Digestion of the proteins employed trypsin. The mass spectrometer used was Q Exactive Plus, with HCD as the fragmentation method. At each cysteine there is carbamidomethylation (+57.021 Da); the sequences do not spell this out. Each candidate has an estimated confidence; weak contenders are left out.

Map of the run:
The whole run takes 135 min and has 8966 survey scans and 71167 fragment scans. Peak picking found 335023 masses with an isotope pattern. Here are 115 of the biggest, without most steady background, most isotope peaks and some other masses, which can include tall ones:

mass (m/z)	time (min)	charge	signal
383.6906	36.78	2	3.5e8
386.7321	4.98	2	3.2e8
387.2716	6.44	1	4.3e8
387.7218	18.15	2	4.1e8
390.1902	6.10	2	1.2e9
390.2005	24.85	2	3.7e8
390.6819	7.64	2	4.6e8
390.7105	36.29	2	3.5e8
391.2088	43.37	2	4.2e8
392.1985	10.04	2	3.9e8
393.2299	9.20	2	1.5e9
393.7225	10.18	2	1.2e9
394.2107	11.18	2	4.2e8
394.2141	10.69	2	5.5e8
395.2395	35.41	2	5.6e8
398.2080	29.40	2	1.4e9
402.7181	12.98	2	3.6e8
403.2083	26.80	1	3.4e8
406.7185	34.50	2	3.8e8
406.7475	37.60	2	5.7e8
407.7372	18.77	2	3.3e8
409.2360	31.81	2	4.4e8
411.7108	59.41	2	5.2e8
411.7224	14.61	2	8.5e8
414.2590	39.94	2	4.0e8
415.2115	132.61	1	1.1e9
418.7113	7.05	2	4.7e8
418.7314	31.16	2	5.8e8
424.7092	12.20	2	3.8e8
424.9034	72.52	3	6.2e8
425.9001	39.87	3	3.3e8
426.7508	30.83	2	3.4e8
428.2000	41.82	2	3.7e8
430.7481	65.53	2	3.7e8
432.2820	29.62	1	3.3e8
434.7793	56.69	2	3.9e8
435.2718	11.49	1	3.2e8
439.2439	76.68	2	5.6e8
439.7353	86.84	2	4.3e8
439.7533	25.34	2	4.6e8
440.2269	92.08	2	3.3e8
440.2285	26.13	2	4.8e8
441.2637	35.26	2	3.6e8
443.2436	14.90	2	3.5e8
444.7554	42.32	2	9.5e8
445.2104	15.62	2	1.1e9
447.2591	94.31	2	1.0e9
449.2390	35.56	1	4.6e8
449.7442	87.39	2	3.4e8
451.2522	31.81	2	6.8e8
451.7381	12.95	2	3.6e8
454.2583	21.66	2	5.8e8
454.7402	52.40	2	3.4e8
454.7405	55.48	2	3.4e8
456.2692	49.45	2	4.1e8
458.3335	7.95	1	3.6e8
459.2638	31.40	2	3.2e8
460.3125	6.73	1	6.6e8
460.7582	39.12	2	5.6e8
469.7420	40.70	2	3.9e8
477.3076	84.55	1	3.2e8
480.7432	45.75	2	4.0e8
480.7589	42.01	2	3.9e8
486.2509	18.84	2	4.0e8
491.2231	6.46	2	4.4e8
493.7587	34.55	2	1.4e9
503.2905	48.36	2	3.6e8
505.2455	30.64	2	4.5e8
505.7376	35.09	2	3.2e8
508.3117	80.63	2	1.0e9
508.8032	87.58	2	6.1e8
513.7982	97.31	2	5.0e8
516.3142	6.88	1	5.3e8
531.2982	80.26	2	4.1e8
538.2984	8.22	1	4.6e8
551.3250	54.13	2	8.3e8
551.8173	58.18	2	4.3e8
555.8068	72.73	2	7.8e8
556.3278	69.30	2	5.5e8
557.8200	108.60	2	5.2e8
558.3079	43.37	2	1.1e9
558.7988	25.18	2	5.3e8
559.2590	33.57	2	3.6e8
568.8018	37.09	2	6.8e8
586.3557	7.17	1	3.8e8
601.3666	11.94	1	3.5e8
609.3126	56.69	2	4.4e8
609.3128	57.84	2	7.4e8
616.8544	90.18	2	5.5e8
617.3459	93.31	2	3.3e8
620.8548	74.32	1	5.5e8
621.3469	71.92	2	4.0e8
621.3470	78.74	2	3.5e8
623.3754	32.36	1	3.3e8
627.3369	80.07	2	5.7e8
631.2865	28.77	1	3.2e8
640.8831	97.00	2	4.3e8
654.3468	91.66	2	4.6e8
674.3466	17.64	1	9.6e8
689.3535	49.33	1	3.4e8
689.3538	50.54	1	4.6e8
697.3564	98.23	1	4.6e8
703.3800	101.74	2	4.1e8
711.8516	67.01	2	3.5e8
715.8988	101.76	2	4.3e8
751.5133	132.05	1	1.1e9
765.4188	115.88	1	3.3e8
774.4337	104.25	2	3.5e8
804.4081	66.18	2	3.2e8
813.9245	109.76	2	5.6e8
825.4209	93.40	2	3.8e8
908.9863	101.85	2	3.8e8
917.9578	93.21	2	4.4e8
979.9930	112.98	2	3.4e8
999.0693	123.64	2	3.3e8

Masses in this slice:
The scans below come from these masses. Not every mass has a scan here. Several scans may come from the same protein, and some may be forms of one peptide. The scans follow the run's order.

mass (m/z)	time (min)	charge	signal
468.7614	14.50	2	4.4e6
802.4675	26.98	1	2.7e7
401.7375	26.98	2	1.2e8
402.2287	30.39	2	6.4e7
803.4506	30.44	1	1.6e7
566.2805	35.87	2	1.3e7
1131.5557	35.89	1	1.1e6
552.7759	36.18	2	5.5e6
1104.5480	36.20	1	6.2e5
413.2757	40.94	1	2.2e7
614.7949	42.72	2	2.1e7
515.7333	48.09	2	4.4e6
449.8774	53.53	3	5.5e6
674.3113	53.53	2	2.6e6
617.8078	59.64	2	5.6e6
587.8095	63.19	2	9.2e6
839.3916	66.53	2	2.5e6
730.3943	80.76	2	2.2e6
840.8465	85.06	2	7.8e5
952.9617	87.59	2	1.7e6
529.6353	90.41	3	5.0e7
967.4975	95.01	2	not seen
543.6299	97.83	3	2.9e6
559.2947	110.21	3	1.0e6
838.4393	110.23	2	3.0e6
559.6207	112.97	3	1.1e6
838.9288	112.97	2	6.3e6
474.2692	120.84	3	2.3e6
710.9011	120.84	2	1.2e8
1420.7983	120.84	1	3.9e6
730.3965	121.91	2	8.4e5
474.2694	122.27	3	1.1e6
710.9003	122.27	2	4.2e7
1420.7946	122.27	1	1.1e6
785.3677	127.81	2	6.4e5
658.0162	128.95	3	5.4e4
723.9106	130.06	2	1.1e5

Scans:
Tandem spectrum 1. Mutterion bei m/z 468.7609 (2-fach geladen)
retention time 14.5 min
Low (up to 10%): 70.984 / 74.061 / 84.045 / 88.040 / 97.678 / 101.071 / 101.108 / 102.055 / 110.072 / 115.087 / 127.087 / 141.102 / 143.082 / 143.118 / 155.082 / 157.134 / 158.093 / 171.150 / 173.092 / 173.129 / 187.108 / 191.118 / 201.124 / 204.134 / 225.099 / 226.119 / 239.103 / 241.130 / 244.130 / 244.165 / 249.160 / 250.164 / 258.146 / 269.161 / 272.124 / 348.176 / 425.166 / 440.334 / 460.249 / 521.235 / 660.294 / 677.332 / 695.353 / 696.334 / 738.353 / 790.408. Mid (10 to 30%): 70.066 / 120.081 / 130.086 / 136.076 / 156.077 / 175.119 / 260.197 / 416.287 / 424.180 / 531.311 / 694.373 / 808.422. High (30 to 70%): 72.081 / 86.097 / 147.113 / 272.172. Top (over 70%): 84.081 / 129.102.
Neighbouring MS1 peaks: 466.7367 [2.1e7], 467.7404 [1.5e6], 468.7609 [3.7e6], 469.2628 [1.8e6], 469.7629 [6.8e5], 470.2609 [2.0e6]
Top candidate: KNYDGVLK
Posterior probability: 0.99
Other possibilities: -
Annotation: 72.08 V immonium; 84.08 K-NH3 immonium; 86.10 L/I immonium; 88.04 D immonium; 101.11 a1; 129.10 y1-H2O; 130.09 y1-NH3; 136.08 Y immonium; 147.11 y1; 226.12 b2-NH3; 260.20 y2; 272.12 DGV internal; 416.29 y4; 460.25 precursor-NH3(2+); 521.24 b4; 531.31 y5; 660.29 b6-NH3; 677.33 b6; 694.37 y6; 790.41 b7; 808.42 y7

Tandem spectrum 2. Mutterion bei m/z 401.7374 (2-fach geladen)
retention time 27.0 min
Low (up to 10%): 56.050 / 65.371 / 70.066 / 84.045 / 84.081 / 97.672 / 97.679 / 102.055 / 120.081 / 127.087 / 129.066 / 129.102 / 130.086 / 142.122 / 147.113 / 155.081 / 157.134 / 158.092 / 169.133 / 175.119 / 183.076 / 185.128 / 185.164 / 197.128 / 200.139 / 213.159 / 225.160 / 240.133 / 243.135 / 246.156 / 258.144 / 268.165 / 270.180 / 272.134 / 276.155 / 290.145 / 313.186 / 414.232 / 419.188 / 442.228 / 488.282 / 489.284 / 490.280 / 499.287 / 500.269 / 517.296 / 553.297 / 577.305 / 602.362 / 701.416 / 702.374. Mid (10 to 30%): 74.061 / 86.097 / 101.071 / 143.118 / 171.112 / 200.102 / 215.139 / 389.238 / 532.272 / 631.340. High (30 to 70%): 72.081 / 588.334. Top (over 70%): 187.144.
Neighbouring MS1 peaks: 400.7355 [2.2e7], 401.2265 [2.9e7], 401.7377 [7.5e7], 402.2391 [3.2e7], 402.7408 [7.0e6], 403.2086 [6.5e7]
Top candidate: TLAQLEK
Posterior probability: 0.99
Other possibilities: -
Annotation: 74.06 a1; 84.05 E-H2O immonium; 84.08 K-NH3 immonium; 86.10 L/I immonium; 101.07 Q immonium; 102.06 E immonium; 129.10 y1-H2O; 130.09 y1-NH3; 147.11 y1; 157.13 LA-CO internal; 185.13 LA internal; 187.14 a2; 197.13 b2-H2O; 200.10 AQ internal; 215.14 b2; 243.14 LE internal; 258.14 y2-H2O; 268.17 b3-H2O; 276.16 y2; 313.19 LAQ internal; 389.24 y3; 414.23 b4; 442.23 AQLE internal; 499.29 y4-H2O; 500.27 y4-NH3; 517.30 y4; 588.33 y5; 701.42 y6

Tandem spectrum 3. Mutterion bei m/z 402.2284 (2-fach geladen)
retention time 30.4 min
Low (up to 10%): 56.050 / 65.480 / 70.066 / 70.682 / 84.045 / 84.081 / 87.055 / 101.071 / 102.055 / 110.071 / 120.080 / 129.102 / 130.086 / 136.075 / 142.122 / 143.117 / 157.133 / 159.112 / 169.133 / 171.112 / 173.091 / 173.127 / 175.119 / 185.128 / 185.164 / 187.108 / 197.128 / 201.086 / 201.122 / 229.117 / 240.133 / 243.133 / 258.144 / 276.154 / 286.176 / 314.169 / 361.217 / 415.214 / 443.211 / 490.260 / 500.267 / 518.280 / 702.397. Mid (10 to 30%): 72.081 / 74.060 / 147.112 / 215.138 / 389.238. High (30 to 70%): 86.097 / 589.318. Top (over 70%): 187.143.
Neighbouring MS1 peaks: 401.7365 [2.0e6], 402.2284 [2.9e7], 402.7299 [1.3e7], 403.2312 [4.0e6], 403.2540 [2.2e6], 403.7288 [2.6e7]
Relative to scan 2, this peptide measures about 0.98 Da heavier. The peaks in common include that scan's b2, y1, y2 and y3. Moved by the same mass: scan 2's b4 to 415.21, y4 to 518.28, y5 to 589.32, y6 to 702.40.
Top candidate: TLAQ(+0.98)LEK
Posterior probability: 0.99
Other possibilities: -
Annotation: 74.06 a1; 84.05 E-H2O immonium; 84.08 K-NH3 immonium; 86.10 L/I immonium; 102.06 E immonium; 129.10 y1-H2O; 130.09 y1-NH3; 147.11 y1; 157.13 LA-CO internal; 173.09 AQ(+0.98)-CO internal; 185.13 LA internal; 187.14 a2; 197.13 b2-H2O; 201.09 AQ(+0.98) internal; 215.14 b2; 243.13 Q(+0.98)L internal; 258.14 y2-H2O; 276.15 y2; 286.18 b3; 314.17 LAQ(+0.98) internal; 389.24 y3; 415.21 b4; 443.21 AQ(+0.98)LE internal; 500.27 y4-H2O; 518.28 y4; 589.32 y5; 702.40 y6

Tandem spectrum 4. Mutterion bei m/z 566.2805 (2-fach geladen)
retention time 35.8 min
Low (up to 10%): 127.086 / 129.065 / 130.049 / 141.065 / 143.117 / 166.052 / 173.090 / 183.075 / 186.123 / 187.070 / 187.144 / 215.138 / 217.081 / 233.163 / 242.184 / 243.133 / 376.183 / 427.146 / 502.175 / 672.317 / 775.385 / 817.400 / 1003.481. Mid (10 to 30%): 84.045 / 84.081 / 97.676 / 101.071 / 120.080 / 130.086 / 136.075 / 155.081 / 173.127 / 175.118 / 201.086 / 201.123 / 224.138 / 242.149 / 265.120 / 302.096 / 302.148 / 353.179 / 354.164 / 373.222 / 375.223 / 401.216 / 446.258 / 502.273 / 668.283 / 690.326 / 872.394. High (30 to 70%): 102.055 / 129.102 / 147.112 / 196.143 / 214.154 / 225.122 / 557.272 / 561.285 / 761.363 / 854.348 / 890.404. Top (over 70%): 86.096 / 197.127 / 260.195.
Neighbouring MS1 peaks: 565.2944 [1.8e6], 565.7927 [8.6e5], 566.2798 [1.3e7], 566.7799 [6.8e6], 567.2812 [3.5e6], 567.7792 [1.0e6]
Top candidate: QLEAEN(+0.98)ADLK
Posterior probability: 0.99
Other possibilities: -
Annotation: 84.05 E-H2O immonium; 84.08 K-NH3 immonium; 86.10 L/I immonium; 101.07 a1; 102.06 E immonium; 129.10 y1-H2O; 130.09 y1-NH3; 147.11 y1; 173.09 EA-CO internal; 183.08 EA-H2O internal; 187.07 N(+0.98)A internal; 201.09 EA internal; 214.15 a2; 215.14 LE-CO internal; 224.14 b2-H2O; 225.12 b2-NH3; 242.15 b2; 242.18 y2-H2O; 243.13 LE internal; 260.20 y2; 302.10 N(+0.98)AD internal; 353.18 b3-H2O; 354.16 b3-NH3; 375.22 y3; 446.26 y4; 557.27 precursor-H2O(2+); 561.29 y5; 668.28 b6-H2O; 672.32 y6-H2O; 690.33 y6; 761.36 y7; 854.35 b8-H2O; 872.39 y8-H2O; 890.40 y8; 1003.48 y9

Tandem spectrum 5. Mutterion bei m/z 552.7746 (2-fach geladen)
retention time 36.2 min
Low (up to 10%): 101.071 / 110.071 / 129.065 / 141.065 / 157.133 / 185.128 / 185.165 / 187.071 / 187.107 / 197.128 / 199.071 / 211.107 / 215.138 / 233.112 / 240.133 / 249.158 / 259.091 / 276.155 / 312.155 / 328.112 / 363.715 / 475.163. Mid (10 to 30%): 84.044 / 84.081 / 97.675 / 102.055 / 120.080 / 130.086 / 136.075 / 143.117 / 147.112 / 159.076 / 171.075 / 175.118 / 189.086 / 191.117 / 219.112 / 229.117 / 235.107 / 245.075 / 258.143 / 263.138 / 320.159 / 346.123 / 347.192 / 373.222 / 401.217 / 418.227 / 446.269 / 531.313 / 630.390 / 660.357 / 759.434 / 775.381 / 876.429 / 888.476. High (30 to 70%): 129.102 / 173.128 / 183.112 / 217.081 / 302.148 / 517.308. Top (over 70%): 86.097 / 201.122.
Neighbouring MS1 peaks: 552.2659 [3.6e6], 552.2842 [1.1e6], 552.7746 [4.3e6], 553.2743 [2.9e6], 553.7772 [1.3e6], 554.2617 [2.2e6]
Top candidate: TDEEIATAVR
Posterior probability: 0.90
Other possibilities: -
Annotation: 84.04 E-H2O immonium; 86.10 L/I immonium; 102.06 E immonium; 175.12 y1; 189.09 a2; 199.07 b2-H2O; 217.08 b2; 328.11 b3-H2O; 346.12 b3; 446.27 y4; 475.16 b4; 517.31 y5; 630.39 y6; 759.43 y7; 888.48 y8

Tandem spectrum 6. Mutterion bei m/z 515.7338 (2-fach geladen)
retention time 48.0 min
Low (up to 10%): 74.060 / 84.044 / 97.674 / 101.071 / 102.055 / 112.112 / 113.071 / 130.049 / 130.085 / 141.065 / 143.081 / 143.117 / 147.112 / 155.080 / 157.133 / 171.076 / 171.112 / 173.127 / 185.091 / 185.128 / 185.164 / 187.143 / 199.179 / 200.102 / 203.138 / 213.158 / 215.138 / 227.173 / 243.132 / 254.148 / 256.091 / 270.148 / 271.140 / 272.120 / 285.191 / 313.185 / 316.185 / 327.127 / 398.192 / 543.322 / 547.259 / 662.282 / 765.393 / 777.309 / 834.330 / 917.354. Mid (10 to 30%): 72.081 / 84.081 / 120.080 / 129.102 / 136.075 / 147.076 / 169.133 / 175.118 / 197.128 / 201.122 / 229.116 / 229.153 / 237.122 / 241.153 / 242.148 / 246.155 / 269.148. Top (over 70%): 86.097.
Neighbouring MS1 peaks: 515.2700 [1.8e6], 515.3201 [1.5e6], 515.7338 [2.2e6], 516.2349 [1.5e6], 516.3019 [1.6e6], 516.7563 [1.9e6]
Top candidate: (+26.02)-LGGDDWDAR
Posterior probability: 0.65
Other possibilities: something unlisted (prob. 0.35)
Annotation: 86.10 L/I immonium; 112.11 a1; 169.13 a2; 175.12 y1; 197.13 b2; 246.16 y2; 254.15 b3; 547.26 y4; 662.28 y5; 777.31 y6; 834.33 y7

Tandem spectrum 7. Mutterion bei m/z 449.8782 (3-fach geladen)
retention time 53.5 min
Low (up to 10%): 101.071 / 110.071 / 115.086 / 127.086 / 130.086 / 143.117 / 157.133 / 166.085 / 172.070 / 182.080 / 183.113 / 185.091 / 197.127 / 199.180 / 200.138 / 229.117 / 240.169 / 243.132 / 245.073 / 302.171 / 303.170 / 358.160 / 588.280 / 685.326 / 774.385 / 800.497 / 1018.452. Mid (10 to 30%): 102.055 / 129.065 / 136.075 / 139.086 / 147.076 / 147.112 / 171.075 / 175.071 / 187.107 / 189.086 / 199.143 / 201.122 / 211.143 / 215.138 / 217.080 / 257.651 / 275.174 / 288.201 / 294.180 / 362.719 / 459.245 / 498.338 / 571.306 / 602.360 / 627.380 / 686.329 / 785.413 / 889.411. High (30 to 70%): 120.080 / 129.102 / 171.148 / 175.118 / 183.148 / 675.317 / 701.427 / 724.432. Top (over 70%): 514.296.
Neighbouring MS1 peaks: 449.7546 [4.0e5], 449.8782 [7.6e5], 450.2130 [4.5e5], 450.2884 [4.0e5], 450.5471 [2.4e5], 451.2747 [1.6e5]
Top candidate: TDIEDVSEFHR
Posterior probability: 0.99
Other possibilities: -
Annotation: 102.06 E immonium; 110.07 H immonium; 120.08 F immonium; 175.12 y1; 189.09 a2; 217.08 b2; 302.17 a3; 358.16 DIE internal; 459.25 y3; 588.28 y4; 675.32 y5; 774.39 y6; 889.41 y7; 1018.45 y8

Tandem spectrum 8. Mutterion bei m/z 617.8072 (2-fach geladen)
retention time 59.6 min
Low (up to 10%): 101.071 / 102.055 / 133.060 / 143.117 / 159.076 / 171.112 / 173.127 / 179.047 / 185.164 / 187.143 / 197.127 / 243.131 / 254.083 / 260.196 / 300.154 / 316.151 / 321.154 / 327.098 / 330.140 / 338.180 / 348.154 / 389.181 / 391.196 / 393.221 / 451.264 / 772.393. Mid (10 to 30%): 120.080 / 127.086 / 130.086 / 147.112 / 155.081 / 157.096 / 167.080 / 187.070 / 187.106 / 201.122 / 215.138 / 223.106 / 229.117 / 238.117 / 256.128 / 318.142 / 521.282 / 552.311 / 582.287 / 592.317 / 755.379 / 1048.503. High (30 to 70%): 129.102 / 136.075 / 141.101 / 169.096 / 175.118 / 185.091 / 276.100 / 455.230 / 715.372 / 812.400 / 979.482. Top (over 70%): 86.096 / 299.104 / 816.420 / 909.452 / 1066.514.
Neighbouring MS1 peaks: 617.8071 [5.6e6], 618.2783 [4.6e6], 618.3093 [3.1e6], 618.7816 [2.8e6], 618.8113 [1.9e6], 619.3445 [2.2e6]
Top candidate: APSYTYTIYR
Posterior probability: 0.99
Other possibilities: -
Annotation: 86.10 L/I immonium; 136.08 Y immonium; 141.10 a2; 157.10 PS-CO internal; 167.08 PS-H2O internal; 169.10 b2; 175.12 y1; 185.09 PS internal; 187.14 TI-CO internal; 197.13 TI-H2O internal; 215.14 TI internal; 238.12 b3-H2O; 256.13 b3; 321.15 y2-NH3; 330.14 PSY-H2O internal; 338.18 y2; 348.15 PSY internal; 451.26 y3; 552.31 y4; 582.29 y9(2+); 715.37 y5; 816.42 y6; 979.48 y7; 1048.50 y8-H2O; 1066.51 y8

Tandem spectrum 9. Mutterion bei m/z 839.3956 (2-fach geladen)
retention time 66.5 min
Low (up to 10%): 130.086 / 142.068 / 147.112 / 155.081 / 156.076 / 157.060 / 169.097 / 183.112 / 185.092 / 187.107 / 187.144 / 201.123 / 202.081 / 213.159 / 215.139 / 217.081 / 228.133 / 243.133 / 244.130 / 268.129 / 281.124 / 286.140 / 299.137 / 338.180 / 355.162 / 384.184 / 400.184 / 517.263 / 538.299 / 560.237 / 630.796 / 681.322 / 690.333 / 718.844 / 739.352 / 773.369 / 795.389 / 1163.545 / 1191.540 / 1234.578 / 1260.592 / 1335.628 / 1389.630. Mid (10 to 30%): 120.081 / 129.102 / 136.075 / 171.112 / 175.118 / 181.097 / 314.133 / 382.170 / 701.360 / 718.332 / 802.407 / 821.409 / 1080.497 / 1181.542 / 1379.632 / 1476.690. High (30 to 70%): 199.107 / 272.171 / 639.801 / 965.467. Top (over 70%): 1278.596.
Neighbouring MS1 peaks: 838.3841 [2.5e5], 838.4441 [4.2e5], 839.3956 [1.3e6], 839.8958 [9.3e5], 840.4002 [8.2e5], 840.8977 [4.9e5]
Top candidate: GGSPTPTDYTYTVYR
Posterior probability: 0.99
Other possibilities: -
Annotation: 136.08 Y immonium; 171.11 PT-CO internal; 175.12 y1; 181.10 PT-H2O internal; 183.11 TV-H2O internal; 185.09 SP internal; 199.11 PT internal; 201.12 TV internal; 202.08 b3; 217.08 TD internal; 268.13 SPT-H2O internal; 281.12 b4-H2O; 286.14 SPT internal; 299.14 b4; 314.13 PTD internal; 338.18 y2; 382.17 b5-H2O; 400.18 b5; 538.30 y4; 630.80 y10-H2O(2+); 639.80 y10(2+); 681.32 y11-H2O(2+); 690.33 y11(2+); 701.36 y5; 773.37 y13-H2O(2+); 802.41 y6; 965.47 y7; 1080.50 y8; 1163.55 y9-H2O; 1181.54 y9; 1260.59 y10-H2O; 1278.60 y10; 1379.63 y11; 1476.69 y12

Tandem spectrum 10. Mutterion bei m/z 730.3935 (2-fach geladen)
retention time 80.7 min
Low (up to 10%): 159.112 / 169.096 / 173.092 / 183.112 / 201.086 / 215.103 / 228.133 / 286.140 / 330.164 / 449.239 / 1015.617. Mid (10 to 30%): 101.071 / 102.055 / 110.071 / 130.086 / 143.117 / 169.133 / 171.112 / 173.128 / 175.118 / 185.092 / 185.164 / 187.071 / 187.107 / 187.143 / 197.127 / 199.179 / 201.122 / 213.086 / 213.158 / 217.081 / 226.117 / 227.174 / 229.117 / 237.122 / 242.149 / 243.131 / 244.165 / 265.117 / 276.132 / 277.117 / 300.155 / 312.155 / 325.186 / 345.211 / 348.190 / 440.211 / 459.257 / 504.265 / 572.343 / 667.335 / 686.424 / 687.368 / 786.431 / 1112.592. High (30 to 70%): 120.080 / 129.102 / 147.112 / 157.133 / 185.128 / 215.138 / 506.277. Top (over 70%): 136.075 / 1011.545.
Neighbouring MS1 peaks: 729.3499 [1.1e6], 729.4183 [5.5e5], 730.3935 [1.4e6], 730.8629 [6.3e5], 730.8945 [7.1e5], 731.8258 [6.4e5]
Top candidate: ALYTPQVDINPTK
Posterior probability: 0.99
Other possibilities: -
Annotation: 101.07 Q immonium; 129.10 y1-H2O; 130.09 y1-NH3; 136.08 Y immonium; 147.11 y1; 157.13 a2; 185.13 b2; 325.19 PQV internal; 345.21 y3; 348.19 b3; 440.21 PQVD internal; 449.24 b4; 459.26 y4; 506.28 y9(2+); 572.34 y5; 667.34 PQVDIN internal; 687.37 y6; 786.43 y7; 1011.55 y9; 1112.59 y10

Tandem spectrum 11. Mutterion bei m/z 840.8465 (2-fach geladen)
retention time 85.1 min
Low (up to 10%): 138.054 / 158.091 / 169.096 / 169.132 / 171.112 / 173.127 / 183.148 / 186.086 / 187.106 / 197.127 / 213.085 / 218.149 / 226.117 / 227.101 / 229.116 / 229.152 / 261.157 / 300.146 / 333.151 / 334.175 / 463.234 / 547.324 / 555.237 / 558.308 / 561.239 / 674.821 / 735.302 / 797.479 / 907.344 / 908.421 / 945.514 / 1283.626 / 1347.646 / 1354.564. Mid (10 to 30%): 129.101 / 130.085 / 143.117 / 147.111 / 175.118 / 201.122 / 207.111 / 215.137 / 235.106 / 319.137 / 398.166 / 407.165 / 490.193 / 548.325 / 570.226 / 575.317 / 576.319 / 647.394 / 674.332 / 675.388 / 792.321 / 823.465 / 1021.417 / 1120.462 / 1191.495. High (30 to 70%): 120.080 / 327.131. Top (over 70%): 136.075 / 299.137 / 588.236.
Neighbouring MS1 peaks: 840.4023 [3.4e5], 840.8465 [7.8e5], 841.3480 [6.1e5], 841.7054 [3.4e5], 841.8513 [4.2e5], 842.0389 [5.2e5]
Top candidate: YYYAVNDGFPGDHY
Posterior probability: 0.90
Other possibilities: -
Annotation: 120.08 F immonium; 136.08 Y immonium; 143.12 AV-CO internal; 171.11 AV internal; 207.11 YA-CO internal; 235.11 YA internal; 299.14 a2; 319.14 y2; 327.13 b2; 334.18 YAV internal; 398.17 YYA internal; 407.17 PGDH internal; 490.19 b3; 570.23 y5-H2O; 588.24 y5; 735.30 y6; 792.32 y7; 907.34 y8; 1120.46 y10; 1191.50 y11; 1354.56 y12

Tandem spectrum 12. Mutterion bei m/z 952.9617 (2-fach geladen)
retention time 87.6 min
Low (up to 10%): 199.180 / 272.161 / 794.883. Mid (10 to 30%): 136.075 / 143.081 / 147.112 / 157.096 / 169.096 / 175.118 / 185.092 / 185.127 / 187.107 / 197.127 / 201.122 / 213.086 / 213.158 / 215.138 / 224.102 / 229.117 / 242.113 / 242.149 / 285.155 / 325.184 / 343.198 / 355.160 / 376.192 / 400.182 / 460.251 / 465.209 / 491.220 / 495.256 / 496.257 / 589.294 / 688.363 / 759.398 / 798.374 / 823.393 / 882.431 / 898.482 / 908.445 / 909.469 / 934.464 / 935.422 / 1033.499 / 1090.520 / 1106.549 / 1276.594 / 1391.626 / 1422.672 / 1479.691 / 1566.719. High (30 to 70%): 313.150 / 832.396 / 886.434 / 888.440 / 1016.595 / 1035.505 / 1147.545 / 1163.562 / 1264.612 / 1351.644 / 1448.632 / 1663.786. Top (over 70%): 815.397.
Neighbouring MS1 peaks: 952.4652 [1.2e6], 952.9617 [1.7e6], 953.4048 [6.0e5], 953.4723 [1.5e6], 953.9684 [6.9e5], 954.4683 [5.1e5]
Top candidate: AAVPSGASTGAFEAVELRDG
Posterior probability: 0.90
Other possibilities: -
Annotation: 143.08 b2; 224.10 PSG-H2O internal; 242.11 PSG internal; 242.15 b3; 313.15 PSGA internal; 400.18 PSGAS internal; 460.25 y4; 589.29 y5; 688.36 y6; 759.40 y7; 823.39 y17-H2O(2+); 832.40 y17(2+); 888.44 y8; 908.45 y19-H2O(2+); 1035.51 y9; 1106.55 y10; 1163.56 y11; 1264.61 y12; 1351.64 y13; 1422.67 y14; 1479.69 y15; 1566.72 y16; 1663.79 y17

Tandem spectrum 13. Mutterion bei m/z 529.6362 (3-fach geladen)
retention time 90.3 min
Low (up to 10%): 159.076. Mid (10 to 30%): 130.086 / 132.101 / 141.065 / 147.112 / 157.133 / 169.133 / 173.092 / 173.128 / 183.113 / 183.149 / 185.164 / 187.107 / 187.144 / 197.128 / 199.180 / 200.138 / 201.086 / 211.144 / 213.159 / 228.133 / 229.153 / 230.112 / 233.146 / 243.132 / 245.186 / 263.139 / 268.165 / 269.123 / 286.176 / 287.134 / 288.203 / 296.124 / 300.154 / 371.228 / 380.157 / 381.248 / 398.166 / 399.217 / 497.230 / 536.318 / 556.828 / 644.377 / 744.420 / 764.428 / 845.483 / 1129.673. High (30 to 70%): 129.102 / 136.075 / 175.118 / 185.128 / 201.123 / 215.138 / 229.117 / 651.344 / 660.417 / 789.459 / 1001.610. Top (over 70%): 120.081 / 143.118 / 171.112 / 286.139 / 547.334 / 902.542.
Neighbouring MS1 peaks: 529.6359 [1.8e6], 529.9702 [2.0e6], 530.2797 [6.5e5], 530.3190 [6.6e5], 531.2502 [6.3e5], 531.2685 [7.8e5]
Top candidate: unknown

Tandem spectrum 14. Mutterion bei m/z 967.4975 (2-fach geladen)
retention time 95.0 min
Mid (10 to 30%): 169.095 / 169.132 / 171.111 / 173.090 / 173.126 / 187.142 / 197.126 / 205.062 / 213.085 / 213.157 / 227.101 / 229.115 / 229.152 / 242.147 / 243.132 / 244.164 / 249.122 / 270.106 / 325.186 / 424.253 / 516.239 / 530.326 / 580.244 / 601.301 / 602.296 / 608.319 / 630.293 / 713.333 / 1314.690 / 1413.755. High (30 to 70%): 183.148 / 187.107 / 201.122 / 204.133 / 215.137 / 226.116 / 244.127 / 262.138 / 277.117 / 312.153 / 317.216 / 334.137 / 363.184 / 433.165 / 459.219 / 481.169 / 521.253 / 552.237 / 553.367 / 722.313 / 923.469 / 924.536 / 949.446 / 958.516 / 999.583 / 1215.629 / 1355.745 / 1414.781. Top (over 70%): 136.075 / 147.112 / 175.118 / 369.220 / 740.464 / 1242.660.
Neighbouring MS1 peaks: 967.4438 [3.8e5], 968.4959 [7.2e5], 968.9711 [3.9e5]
Top candidate: FEGM(+15.99)VINQSATPINVIGK
Posterior probability: 0.90
Other possibilities: -
Annotation: 147.11 y1; 187.11 y2-NH3; 204.13 y2; 249.12 a2; 277.12 b2; 317.22 y3; 325.19 PIN internal; 334.14 b3; 424.25 PINV internal; 481.17 b4; 516.24 b5-CH4SO; 530.33 y5; 580.24 b5; 740.46 y7; 999.58 y10

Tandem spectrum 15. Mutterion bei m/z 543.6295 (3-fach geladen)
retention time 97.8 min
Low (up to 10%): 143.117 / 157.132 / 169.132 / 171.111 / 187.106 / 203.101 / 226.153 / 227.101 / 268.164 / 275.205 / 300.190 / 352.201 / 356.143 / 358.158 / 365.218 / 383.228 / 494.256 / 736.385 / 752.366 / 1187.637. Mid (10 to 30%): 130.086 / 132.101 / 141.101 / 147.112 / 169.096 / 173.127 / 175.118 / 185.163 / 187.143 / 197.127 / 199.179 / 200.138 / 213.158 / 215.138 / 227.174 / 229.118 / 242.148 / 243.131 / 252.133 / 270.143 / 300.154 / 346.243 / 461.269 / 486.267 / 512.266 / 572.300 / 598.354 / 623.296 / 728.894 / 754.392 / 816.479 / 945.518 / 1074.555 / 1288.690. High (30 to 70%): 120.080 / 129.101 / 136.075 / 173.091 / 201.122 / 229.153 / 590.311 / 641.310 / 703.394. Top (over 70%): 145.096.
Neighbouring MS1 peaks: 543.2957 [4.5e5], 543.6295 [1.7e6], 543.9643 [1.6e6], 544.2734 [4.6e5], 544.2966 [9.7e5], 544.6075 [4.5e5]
Top candidate: QIVTNAGEEASVIVAK
Posterior probability: 0.80
Other possibilities: something unlisted (prob. 0.20)
Annotation: 129.10 y1-H2O; 130.09 y1-NH3; 147.11 y1; 200.14 y2-H2O; 201.12 y2-NH3; 242.15 b2; 300.19 y3-NH3; 816.48 y8; 945.52 y9; 1187.64 y12

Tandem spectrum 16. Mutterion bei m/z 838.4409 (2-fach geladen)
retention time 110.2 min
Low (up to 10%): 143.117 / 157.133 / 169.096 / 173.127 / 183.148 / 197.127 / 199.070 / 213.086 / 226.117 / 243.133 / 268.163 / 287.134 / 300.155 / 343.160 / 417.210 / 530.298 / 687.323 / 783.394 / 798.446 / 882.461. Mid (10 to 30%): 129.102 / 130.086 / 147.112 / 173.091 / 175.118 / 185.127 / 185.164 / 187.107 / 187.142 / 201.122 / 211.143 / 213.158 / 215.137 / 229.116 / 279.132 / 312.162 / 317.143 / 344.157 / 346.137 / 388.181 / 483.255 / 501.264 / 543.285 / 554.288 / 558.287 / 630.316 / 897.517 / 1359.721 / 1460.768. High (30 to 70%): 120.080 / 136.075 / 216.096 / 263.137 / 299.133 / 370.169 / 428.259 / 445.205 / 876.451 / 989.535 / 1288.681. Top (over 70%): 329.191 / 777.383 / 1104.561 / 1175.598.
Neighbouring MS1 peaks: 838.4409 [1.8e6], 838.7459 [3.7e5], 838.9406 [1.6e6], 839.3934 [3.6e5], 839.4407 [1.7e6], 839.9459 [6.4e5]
Top candidate: TNTALADLVFSDVPGR
Posterior probability: 0.90
Other possibilities: -
Annotation: 120.08 F immonium; 157.13 AL-CO internal; 173.09 TA internal; 175.12 y1; 185.13 AL internal; 185.16 LV-CO internal; 197.13 VP internal; 199.07 b2-NH3; 201.12 DL-CO internal; 213.16 LV internal; 216.10 b2; 229.12 DL internal; 287.13 NTA internal; 299.13 b3-H2O; 300.16 LAD internal; 312.16 y3-NH3; 317.14 b3; 329.19 y3; 370.17 b4-H2O; 388.18 b4; 428.26 y4; 483.26 b5-H2O; 501.26 b5; 543.29 y5; 554.29 b6-H2O; 630.32 y6; 687.32 b7; 777.38 y7; 876.45 y8; 989.54 y9; 1104.56 y10; 1175.60 y11; 1288.68 y12; 1359.72 y13; 1460.77 y14

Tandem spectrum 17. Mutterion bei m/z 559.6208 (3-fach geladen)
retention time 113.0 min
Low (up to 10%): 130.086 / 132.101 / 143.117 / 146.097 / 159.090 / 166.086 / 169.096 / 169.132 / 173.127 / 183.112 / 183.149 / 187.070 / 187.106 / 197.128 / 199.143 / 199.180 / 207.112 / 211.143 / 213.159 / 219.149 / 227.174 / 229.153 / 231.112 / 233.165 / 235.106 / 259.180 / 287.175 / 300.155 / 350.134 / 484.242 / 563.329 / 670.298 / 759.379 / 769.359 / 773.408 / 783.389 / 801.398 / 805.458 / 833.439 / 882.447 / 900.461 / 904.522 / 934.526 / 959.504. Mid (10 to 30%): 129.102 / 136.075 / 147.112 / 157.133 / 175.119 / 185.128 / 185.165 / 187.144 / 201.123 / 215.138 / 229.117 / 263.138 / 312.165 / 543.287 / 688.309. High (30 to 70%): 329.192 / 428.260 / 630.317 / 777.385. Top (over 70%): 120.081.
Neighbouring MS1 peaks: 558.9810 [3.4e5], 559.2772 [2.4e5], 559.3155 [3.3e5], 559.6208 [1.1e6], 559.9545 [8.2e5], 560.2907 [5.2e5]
Relative to scan 16, this peptide measures about 0.97 Da heavier. The peaks in common include that scan's y1, y3, y4, y5, y6 and y7. Shifted by that mass: that scan's b7 to 688.31.
Top candidate: TN(+0.98)TALADLVFSDVPGR
Posterior probability: 0.95
Other possibilities: -
Annotation: 120.08 F immonium; 157.13 AL-CO internal; 169.13 VP-CO internal; 175.12 y1; 185.13 AL internal; 185.17 LV-CO internal; 187.07 AD internal; 197.13 VP internal; 201.12 DL-CO internal; 207.11 FS-CO internal; 213.16 LV internal; 229.12 DL internal; 235.11 FS internal; 263.14 y5-H2O(2+); 300.16 LAD internal; 312.17 y3-NH3; 329.19 y3; 350.13 FSD internal; 428.26 y4; 484.24 b5-H2O; 543.29 y5; 630.32 y6; 670.30 b7-H2O; 688.31 b7; 759.38 y7-H2O; 777.39 y7; 783.39 b8-H2O; 801.40 b8; 882.45 b9-H2O; 900.46 b9

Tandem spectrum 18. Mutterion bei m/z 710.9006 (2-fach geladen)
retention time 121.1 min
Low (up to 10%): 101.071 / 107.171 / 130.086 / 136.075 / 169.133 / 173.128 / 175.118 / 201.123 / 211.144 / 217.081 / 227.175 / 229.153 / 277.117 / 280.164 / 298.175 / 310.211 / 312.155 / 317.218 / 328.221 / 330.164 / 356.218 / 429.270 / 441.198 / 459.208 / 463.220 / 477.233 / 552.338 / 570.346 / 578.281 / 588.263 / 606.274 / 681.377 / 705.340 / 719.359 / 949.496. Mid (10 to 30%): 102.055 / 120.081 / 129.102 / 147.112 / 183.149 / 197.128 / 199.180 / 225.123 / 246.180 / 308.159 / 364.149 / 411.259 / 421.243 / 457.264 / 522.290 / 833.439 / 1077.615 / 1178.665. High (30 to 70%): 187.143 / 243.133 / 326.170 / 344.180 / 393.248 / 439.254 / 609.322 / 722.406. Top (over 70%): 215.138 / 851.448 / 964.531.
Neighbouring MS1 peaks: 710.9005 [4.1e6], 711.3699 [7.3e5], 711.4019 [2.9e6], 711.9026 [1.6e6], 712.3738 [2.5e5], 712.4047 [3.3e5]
Top candidate: ELTLIELSEFVK
Posterior probability: 0.99
Other possibilities: -
Annotation: 102.06 a1; 120.08 F immonium; 129.10 y1-H2O; 130.09 y1-NH3; 147.11 y1; 173.13 LS-CO internal; 199.18 LI-CO internal; 201.12 LS internal; 215.14 a2; 217.08 SE internal; 225.12 b2-H2O; 227.18 LI internal; 229.15 y2-NH3; 243.13 b2; 246.18 y2; 277.12 EF internal; 310.21 LTL-H2O internal; 312.16 ELS-H2O internal; 326.17 b3-H2O; 328.22 LTL internal; 330.16 ELS internal; 344.18 b3; 356.22 LIE internal; 364.15 SEF internal; 393.25 y3; 429.27 a4; 439.25 b4-H2O; 457.26 b4; 459.21 ELSE internal; 463.22 SEFV internal; 477.23 LSEF internal; 522.29 y4; 552.34 b5-H2O; 570.35 b5; 609.32 y5; 681.38 b6-H2O; 722.41 y6; 833.44 y7-H2O; 851.45 y7; 964.53 y8; 1077.62 y9; 1178.67 y10

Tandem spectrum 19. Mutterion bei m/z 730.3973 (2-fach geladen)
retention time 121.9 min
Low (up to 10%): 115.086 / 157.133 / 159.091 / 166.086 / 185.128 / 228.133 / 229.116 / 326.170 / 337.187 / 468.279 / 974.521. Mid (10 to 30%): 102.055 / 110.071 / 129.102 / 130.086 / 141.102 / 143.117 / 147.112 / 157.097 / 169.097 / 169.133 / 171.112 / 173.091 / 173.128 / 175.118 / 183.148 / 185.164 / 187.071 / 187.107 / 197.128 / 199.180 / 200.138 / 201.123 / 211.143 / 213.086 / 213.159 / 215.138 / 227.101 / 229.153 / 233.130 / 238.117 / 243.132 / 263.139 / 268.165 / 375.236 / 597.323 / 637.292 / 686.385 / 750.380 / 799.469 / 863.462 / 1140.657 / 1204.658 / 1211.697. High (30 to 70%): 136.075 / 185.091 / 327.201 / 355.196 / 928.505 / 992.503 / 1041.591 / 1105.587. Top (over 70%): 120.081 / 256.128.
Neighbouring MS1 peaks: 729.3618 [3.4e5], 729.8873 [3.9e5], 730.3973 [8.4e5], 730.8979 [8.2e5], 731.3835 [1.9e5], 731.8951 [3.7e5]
Top candidate: SPAVLQ(+0.98)LIM(+15.99)DSLR
Posterior probability: 0.99
Other possibilities: -
Annotation: 157.10 a2; 175.12 y1; 185.09 b2; 228.13 a3; 238.12 b3-H2O; 256.13 b3; 268.17 PAV internal; 327.20 a4; 337.19 b4-H2O; 355.20 b4; 375.24 y3; 468.28 b5; 597.32 b6; 637.29 y5; 750.38 y6; 799.47 y7-CH4SO; 863.46 y7; 928.51 y8-CH4SO; 992.50 y8; 1041.59 y9-CH4SO; 1105.59 y9; 1140.66 y10-CH4SO; 1204.66 y10; 1211.70 y11-CH4SO

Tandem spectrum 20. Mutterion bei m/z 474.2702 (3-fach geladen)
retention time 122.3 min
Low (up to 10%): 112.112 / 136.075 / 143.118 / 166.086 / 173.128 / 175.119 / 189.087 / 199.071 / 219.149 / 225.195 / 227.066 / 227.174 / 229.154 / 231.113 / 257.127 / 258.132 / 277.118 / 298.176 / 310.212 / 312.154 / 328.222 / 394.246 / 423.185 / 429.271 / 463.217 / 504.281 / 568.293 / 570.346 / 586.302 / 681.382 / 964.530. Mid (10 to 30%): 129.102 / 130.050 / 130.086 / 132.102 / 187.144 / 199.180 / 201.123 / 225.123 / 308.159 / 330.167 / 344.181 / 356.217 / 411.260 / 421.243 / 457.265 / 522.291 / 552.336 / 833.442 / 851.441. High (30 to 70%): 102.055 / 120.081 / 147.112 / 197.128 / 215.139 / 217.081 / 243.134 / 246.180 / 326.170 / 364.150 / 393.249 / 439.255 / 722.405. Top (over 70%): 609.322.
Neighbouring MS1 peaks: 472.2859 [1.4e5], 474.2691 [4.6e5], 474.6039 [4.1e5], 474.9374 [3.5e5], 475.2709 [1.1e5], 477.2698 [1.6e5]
The same neutral mass as scan 18, at another charge. Recurring here: scan 18's y1, y2, y3, y4, y5, y6, y7 and y8.
Top candidate: ELTLIELSEFVK
Posterior probability: 0.99
Other possibilities: -
Annotation: 102.06 a1; 120.08 F immonium; 129.10 y1-H2O; 130.09 y1-NH3; 147.11 y1; 173.13 LS-CO internal; 189.09 SE-CO internal; 197.13 y3(2+); 199.07 SE-H2O internal; 199.18 LI-CO internal; 201.12 LS internal; 215.14 a2; 217.08 SE internal; 225.12 b2-H2O; 227.17 LI internal; 229.15 y2-NH3; 243.13 b2; 246.18 y2; 277.12 EF internal; 310.21 LTL-H2O internal; 312.15 ELS-H2O internal; 326.17 b3-H2O; 328.22 LTL internal; 330.17 ELS internal; 344.18 b3; 356.22 LIE internal; 364.15 SEF internal; 393.25 y3; 429.27 a4; 439.26 b4-H2O; 457.27 b4; 463.22 SEFV internal; 504.28 y4-H2O; 522.29 y4; 552.34 b5-H2O; 570.35 b5; 609.32 y5; 681.38 b6-H2O; 722.41 y6; 833.44 y7-H2O; 851.44 y7; 964.53 y8

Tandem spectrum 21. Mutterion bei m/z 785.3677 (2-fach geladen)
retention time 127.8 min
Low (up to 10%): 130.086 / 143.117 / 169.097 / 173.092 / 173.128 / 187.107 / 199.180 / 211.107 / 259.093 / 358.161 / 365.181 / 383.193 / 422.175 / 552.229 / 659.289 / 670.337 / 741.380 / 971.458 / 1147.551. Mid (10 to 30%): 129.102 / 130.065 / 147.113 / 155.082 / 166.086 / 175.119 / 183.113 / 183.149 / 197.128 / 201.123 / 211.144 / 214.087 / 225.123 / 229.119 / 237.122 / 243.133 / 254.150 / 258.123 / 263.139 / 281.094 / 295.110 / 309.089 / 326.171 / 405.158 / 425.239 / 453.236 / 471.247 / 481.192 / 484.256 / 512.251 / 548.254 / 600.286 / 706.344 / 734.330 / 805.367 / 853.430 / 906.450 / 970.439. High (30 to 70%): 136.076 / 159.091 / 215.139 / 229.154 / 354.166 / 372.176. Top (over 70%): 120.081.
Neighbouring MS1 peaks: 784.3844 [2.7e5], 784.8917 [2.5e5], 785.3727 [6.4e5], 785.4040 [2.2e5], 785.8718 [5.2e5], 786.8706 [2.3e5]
Top candidate: EIEVEPGVFM(+15.99)WAF
Posterior probability: 0.98
Other possibilities: -
Annotation: 120.08 F immonium; 155.08 PG internal; 159.09 W immonium; 166.09 y1; 201.12 EV-CO internal; 211.11 EV-H2O internal; 215.14 a2; 225.12 b2-H2O; 229.12 EV internal; 237.12 y2; 243.13 b2; 254.15 PGV internal; 258.12 WA internal; 295.11 FM(+15.99) internal; 326.17 VEP internal; 354.17 b3-H2O; 358.16 EVE internal; 372.18 b3; 383.19 VEPG internal; 405.16 M(+15.99)WA internal; 453.24 b4-H2O; 471.25 b4; 481.19 FM(+15.99)W internal; 548.25 PGVFM(+15.99) internal; 552.23 y4-H2O; 600.29 b5; 734.33 PGVFM(+15.99)W internal; 853.43 b8; 906.45 y8-CH4SO; 970.44 y8

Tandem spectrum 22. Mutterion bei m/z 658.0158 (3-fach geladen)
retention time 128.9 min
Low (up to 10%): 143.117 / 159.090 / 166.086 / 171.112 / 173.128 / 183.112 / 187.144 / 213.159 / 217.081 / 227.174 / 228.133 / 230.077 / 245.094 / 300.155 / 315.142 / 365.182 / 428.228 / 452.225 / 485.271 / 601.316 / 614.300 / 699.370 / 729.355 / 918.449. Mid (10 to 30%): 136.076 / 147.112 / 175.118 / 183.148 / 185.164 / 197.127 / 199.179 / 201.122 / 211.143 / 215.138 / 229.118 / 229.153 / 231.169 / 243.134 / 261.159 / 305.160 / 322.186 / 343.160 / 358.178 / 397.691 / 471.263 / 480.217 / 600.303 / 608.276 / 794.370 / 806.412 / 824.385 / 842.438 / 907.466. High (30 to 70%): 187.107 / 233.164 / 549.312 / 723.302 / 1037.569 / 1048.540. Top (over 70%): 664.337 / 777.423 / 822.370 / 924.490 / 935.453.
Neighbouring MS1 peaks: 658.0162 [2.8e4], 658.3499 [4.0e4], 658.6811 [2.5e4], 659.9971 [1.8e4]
Top candidate: DVQHQDVLLFIDNIFR
Posterior probability: 0.99
Other possibilities: -
Annotation: 175.12 y1; 185.16 VL-CO internal; 187.11 a2; 199.18 LL-CO internal; 201.12 ID-CO internal; 213.16 VL internal; 227.17 LL internal; 228.13 VQ internal; 229.12 ID internal; 230.08 DN internal; 233.16 LF-CO internal; 261.16 LF internal; 305.16 y2-NH3; 322.19 y2; 343.16 b3; 452.23 a4; 480.22 b4; 549.31 y4; 608.28 b5; 664.34 y5; 723.30 b6; 777.42 y6; 794.37 a7; 822.37 b7; 907.47 y7-NH3; 924.49 y7; 935.45 b8; 1037.57 y8; 1048.54 b9

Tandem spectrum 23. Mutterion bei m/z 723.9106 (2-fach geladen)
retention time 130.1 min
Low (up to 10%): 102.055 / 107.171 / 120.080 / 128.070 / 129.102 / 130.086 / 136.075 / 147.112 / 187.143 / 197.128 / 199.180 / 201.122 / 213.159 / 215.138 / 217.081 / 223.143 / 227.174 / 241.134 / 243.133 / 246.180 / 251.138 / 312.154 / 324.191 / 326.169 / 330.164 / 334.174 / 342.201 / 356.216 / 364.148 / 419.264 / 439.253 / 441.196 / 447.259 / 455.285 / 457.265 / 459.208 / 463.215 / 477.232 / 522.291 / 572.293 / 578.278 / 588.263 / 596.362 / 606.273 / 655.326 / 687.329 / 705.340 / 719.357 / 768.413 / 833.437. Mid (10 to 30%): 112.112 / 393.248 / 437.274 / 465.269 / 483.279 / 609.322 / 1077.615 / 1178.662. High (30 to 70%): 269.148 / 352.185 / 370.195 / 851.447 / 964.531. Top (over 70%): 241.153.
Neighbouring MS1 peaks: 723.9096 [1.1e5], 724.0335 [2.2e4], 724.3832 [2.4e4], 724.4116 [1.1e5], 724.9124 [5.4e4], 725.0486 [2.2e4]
Relative to scan 20, this peptide measures about 26.02 Da heavier. The peaks in common include that scan's y1, y2, y3, y4, y5, y7 and y8. Shifted by that mass: scan 20's b2 to 269.15, b3 to 370.20, b4 to 483.28, b5 to 596.36.
Top candidate: (+26.02)-ELTLIELSEFVK
Posterior probability: 0.90
Other possibilities: -
Annotation: 102.06 E immonium; 120.08 F immonium; 128.07 a1; 129.10 y1-H2O; 130.09 y1-NH3; 147.11 y1; 187.14 LT-CO internal; 197.13 LT-H2O internal; 199.18 LI-CO internal; 201.12 LS internal; 215.14 LT internal; 217.08 SE internal; 227.17 LI internal; 241.15 a2; 243.13 IE internal; 246.18 y2; 251.14 b2-H2O; 269.15 b2; 312.15 ELS-H2O internal; 330.16 ELS internal; 342.20 a3; 352.19 b3-H2O; 356.22 LIE internal; 364.15 SEF internal; 370.20 b3; 393.25 y3; 455.29 a4; 457.27 TLIE internal; 459.21 ELSE internal; 463.22 SEFV internal; 465.27 b4-H2O; 477.23 LSEF internal; 483.28 b4; 522.29 y4; 596.36 b5; 609.32 y5; 833.44 y7-H2O; 851.45 y7; 964.53 y8; 1077.62 y9; 1178.66 y10

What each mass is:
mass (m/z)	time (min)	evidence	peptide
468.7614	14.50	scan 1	KNYDGVLK
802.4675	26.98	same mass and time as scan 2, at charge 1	TLAQLEK
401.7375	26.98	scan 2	TLAQLEK
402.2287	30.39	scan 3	TLAQ(+0.98)LEK
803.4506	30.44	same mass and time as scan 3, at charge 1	TLAQ(+0.98)LEK
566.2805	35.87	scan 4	QLEAEN(+0.98)ADLK
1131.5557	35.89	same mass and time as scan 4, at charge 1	QLEAEN(+0.98)ADLK
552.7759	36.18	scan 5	TDEEIATAVR
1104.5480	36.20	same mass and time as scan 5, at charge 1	TDEEIATAVR
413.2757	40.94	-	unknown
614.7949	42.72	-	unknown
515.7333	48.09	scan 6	(+26.02)-LGGDDWDAR (uncertain)
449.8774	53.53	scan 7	TDIEDVSEFHR
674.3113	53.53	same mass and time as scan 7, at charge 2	TDIEDVSEFHR
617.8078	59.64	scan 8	APSYTYTIYR
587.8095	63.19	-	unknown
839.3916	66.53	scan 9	GGSPTPTDYTYTVYR
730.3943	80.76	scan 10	ALYTPQVDINPTK
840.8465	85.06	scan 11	YYYAVNDGFPGDHY
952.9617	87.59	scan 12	AAVPSGASTGAFEAVELRDG
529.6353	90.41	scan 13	unknown
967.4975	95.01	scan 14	FEGM(+15.99)VINQSATPINVIGK
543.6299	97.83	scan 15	QIVTNAGEEASVIVAK (uncertain)
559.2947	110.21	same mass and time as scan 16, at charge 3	TNTALADLVFSDVPGR
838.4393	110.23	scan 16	TNTALADLVFSDVPGR
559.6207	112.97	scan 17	TN(+0.98)TALADLVFSDVPGR
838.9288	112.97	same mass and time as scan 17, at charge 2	TN(+0.98)TALADLVFSDVPGR
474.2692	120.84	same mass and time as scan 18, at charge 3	ELTLIELSEFVK
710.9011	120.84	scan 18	ELTLIELSEFVK
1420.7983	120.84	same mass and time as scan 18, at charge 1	ELTLIELSEFVK
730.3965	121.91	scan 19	SPAVLQ(+0.98)LIM(+15.99)DSLR
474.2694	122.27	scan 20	ELTLIELSEFVK
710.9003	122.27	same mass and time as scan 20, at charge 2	ELTLIELSEFVK
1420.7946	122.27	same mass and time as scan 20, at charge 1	ELTLIELSEFVK
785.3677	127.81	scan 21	EIEVEPGVFM(+15.99)WAF
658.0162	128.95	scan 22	DVQHQDVLLFIDNIFR
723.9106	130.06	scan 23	(+26.02)-ELTLIELSEFVK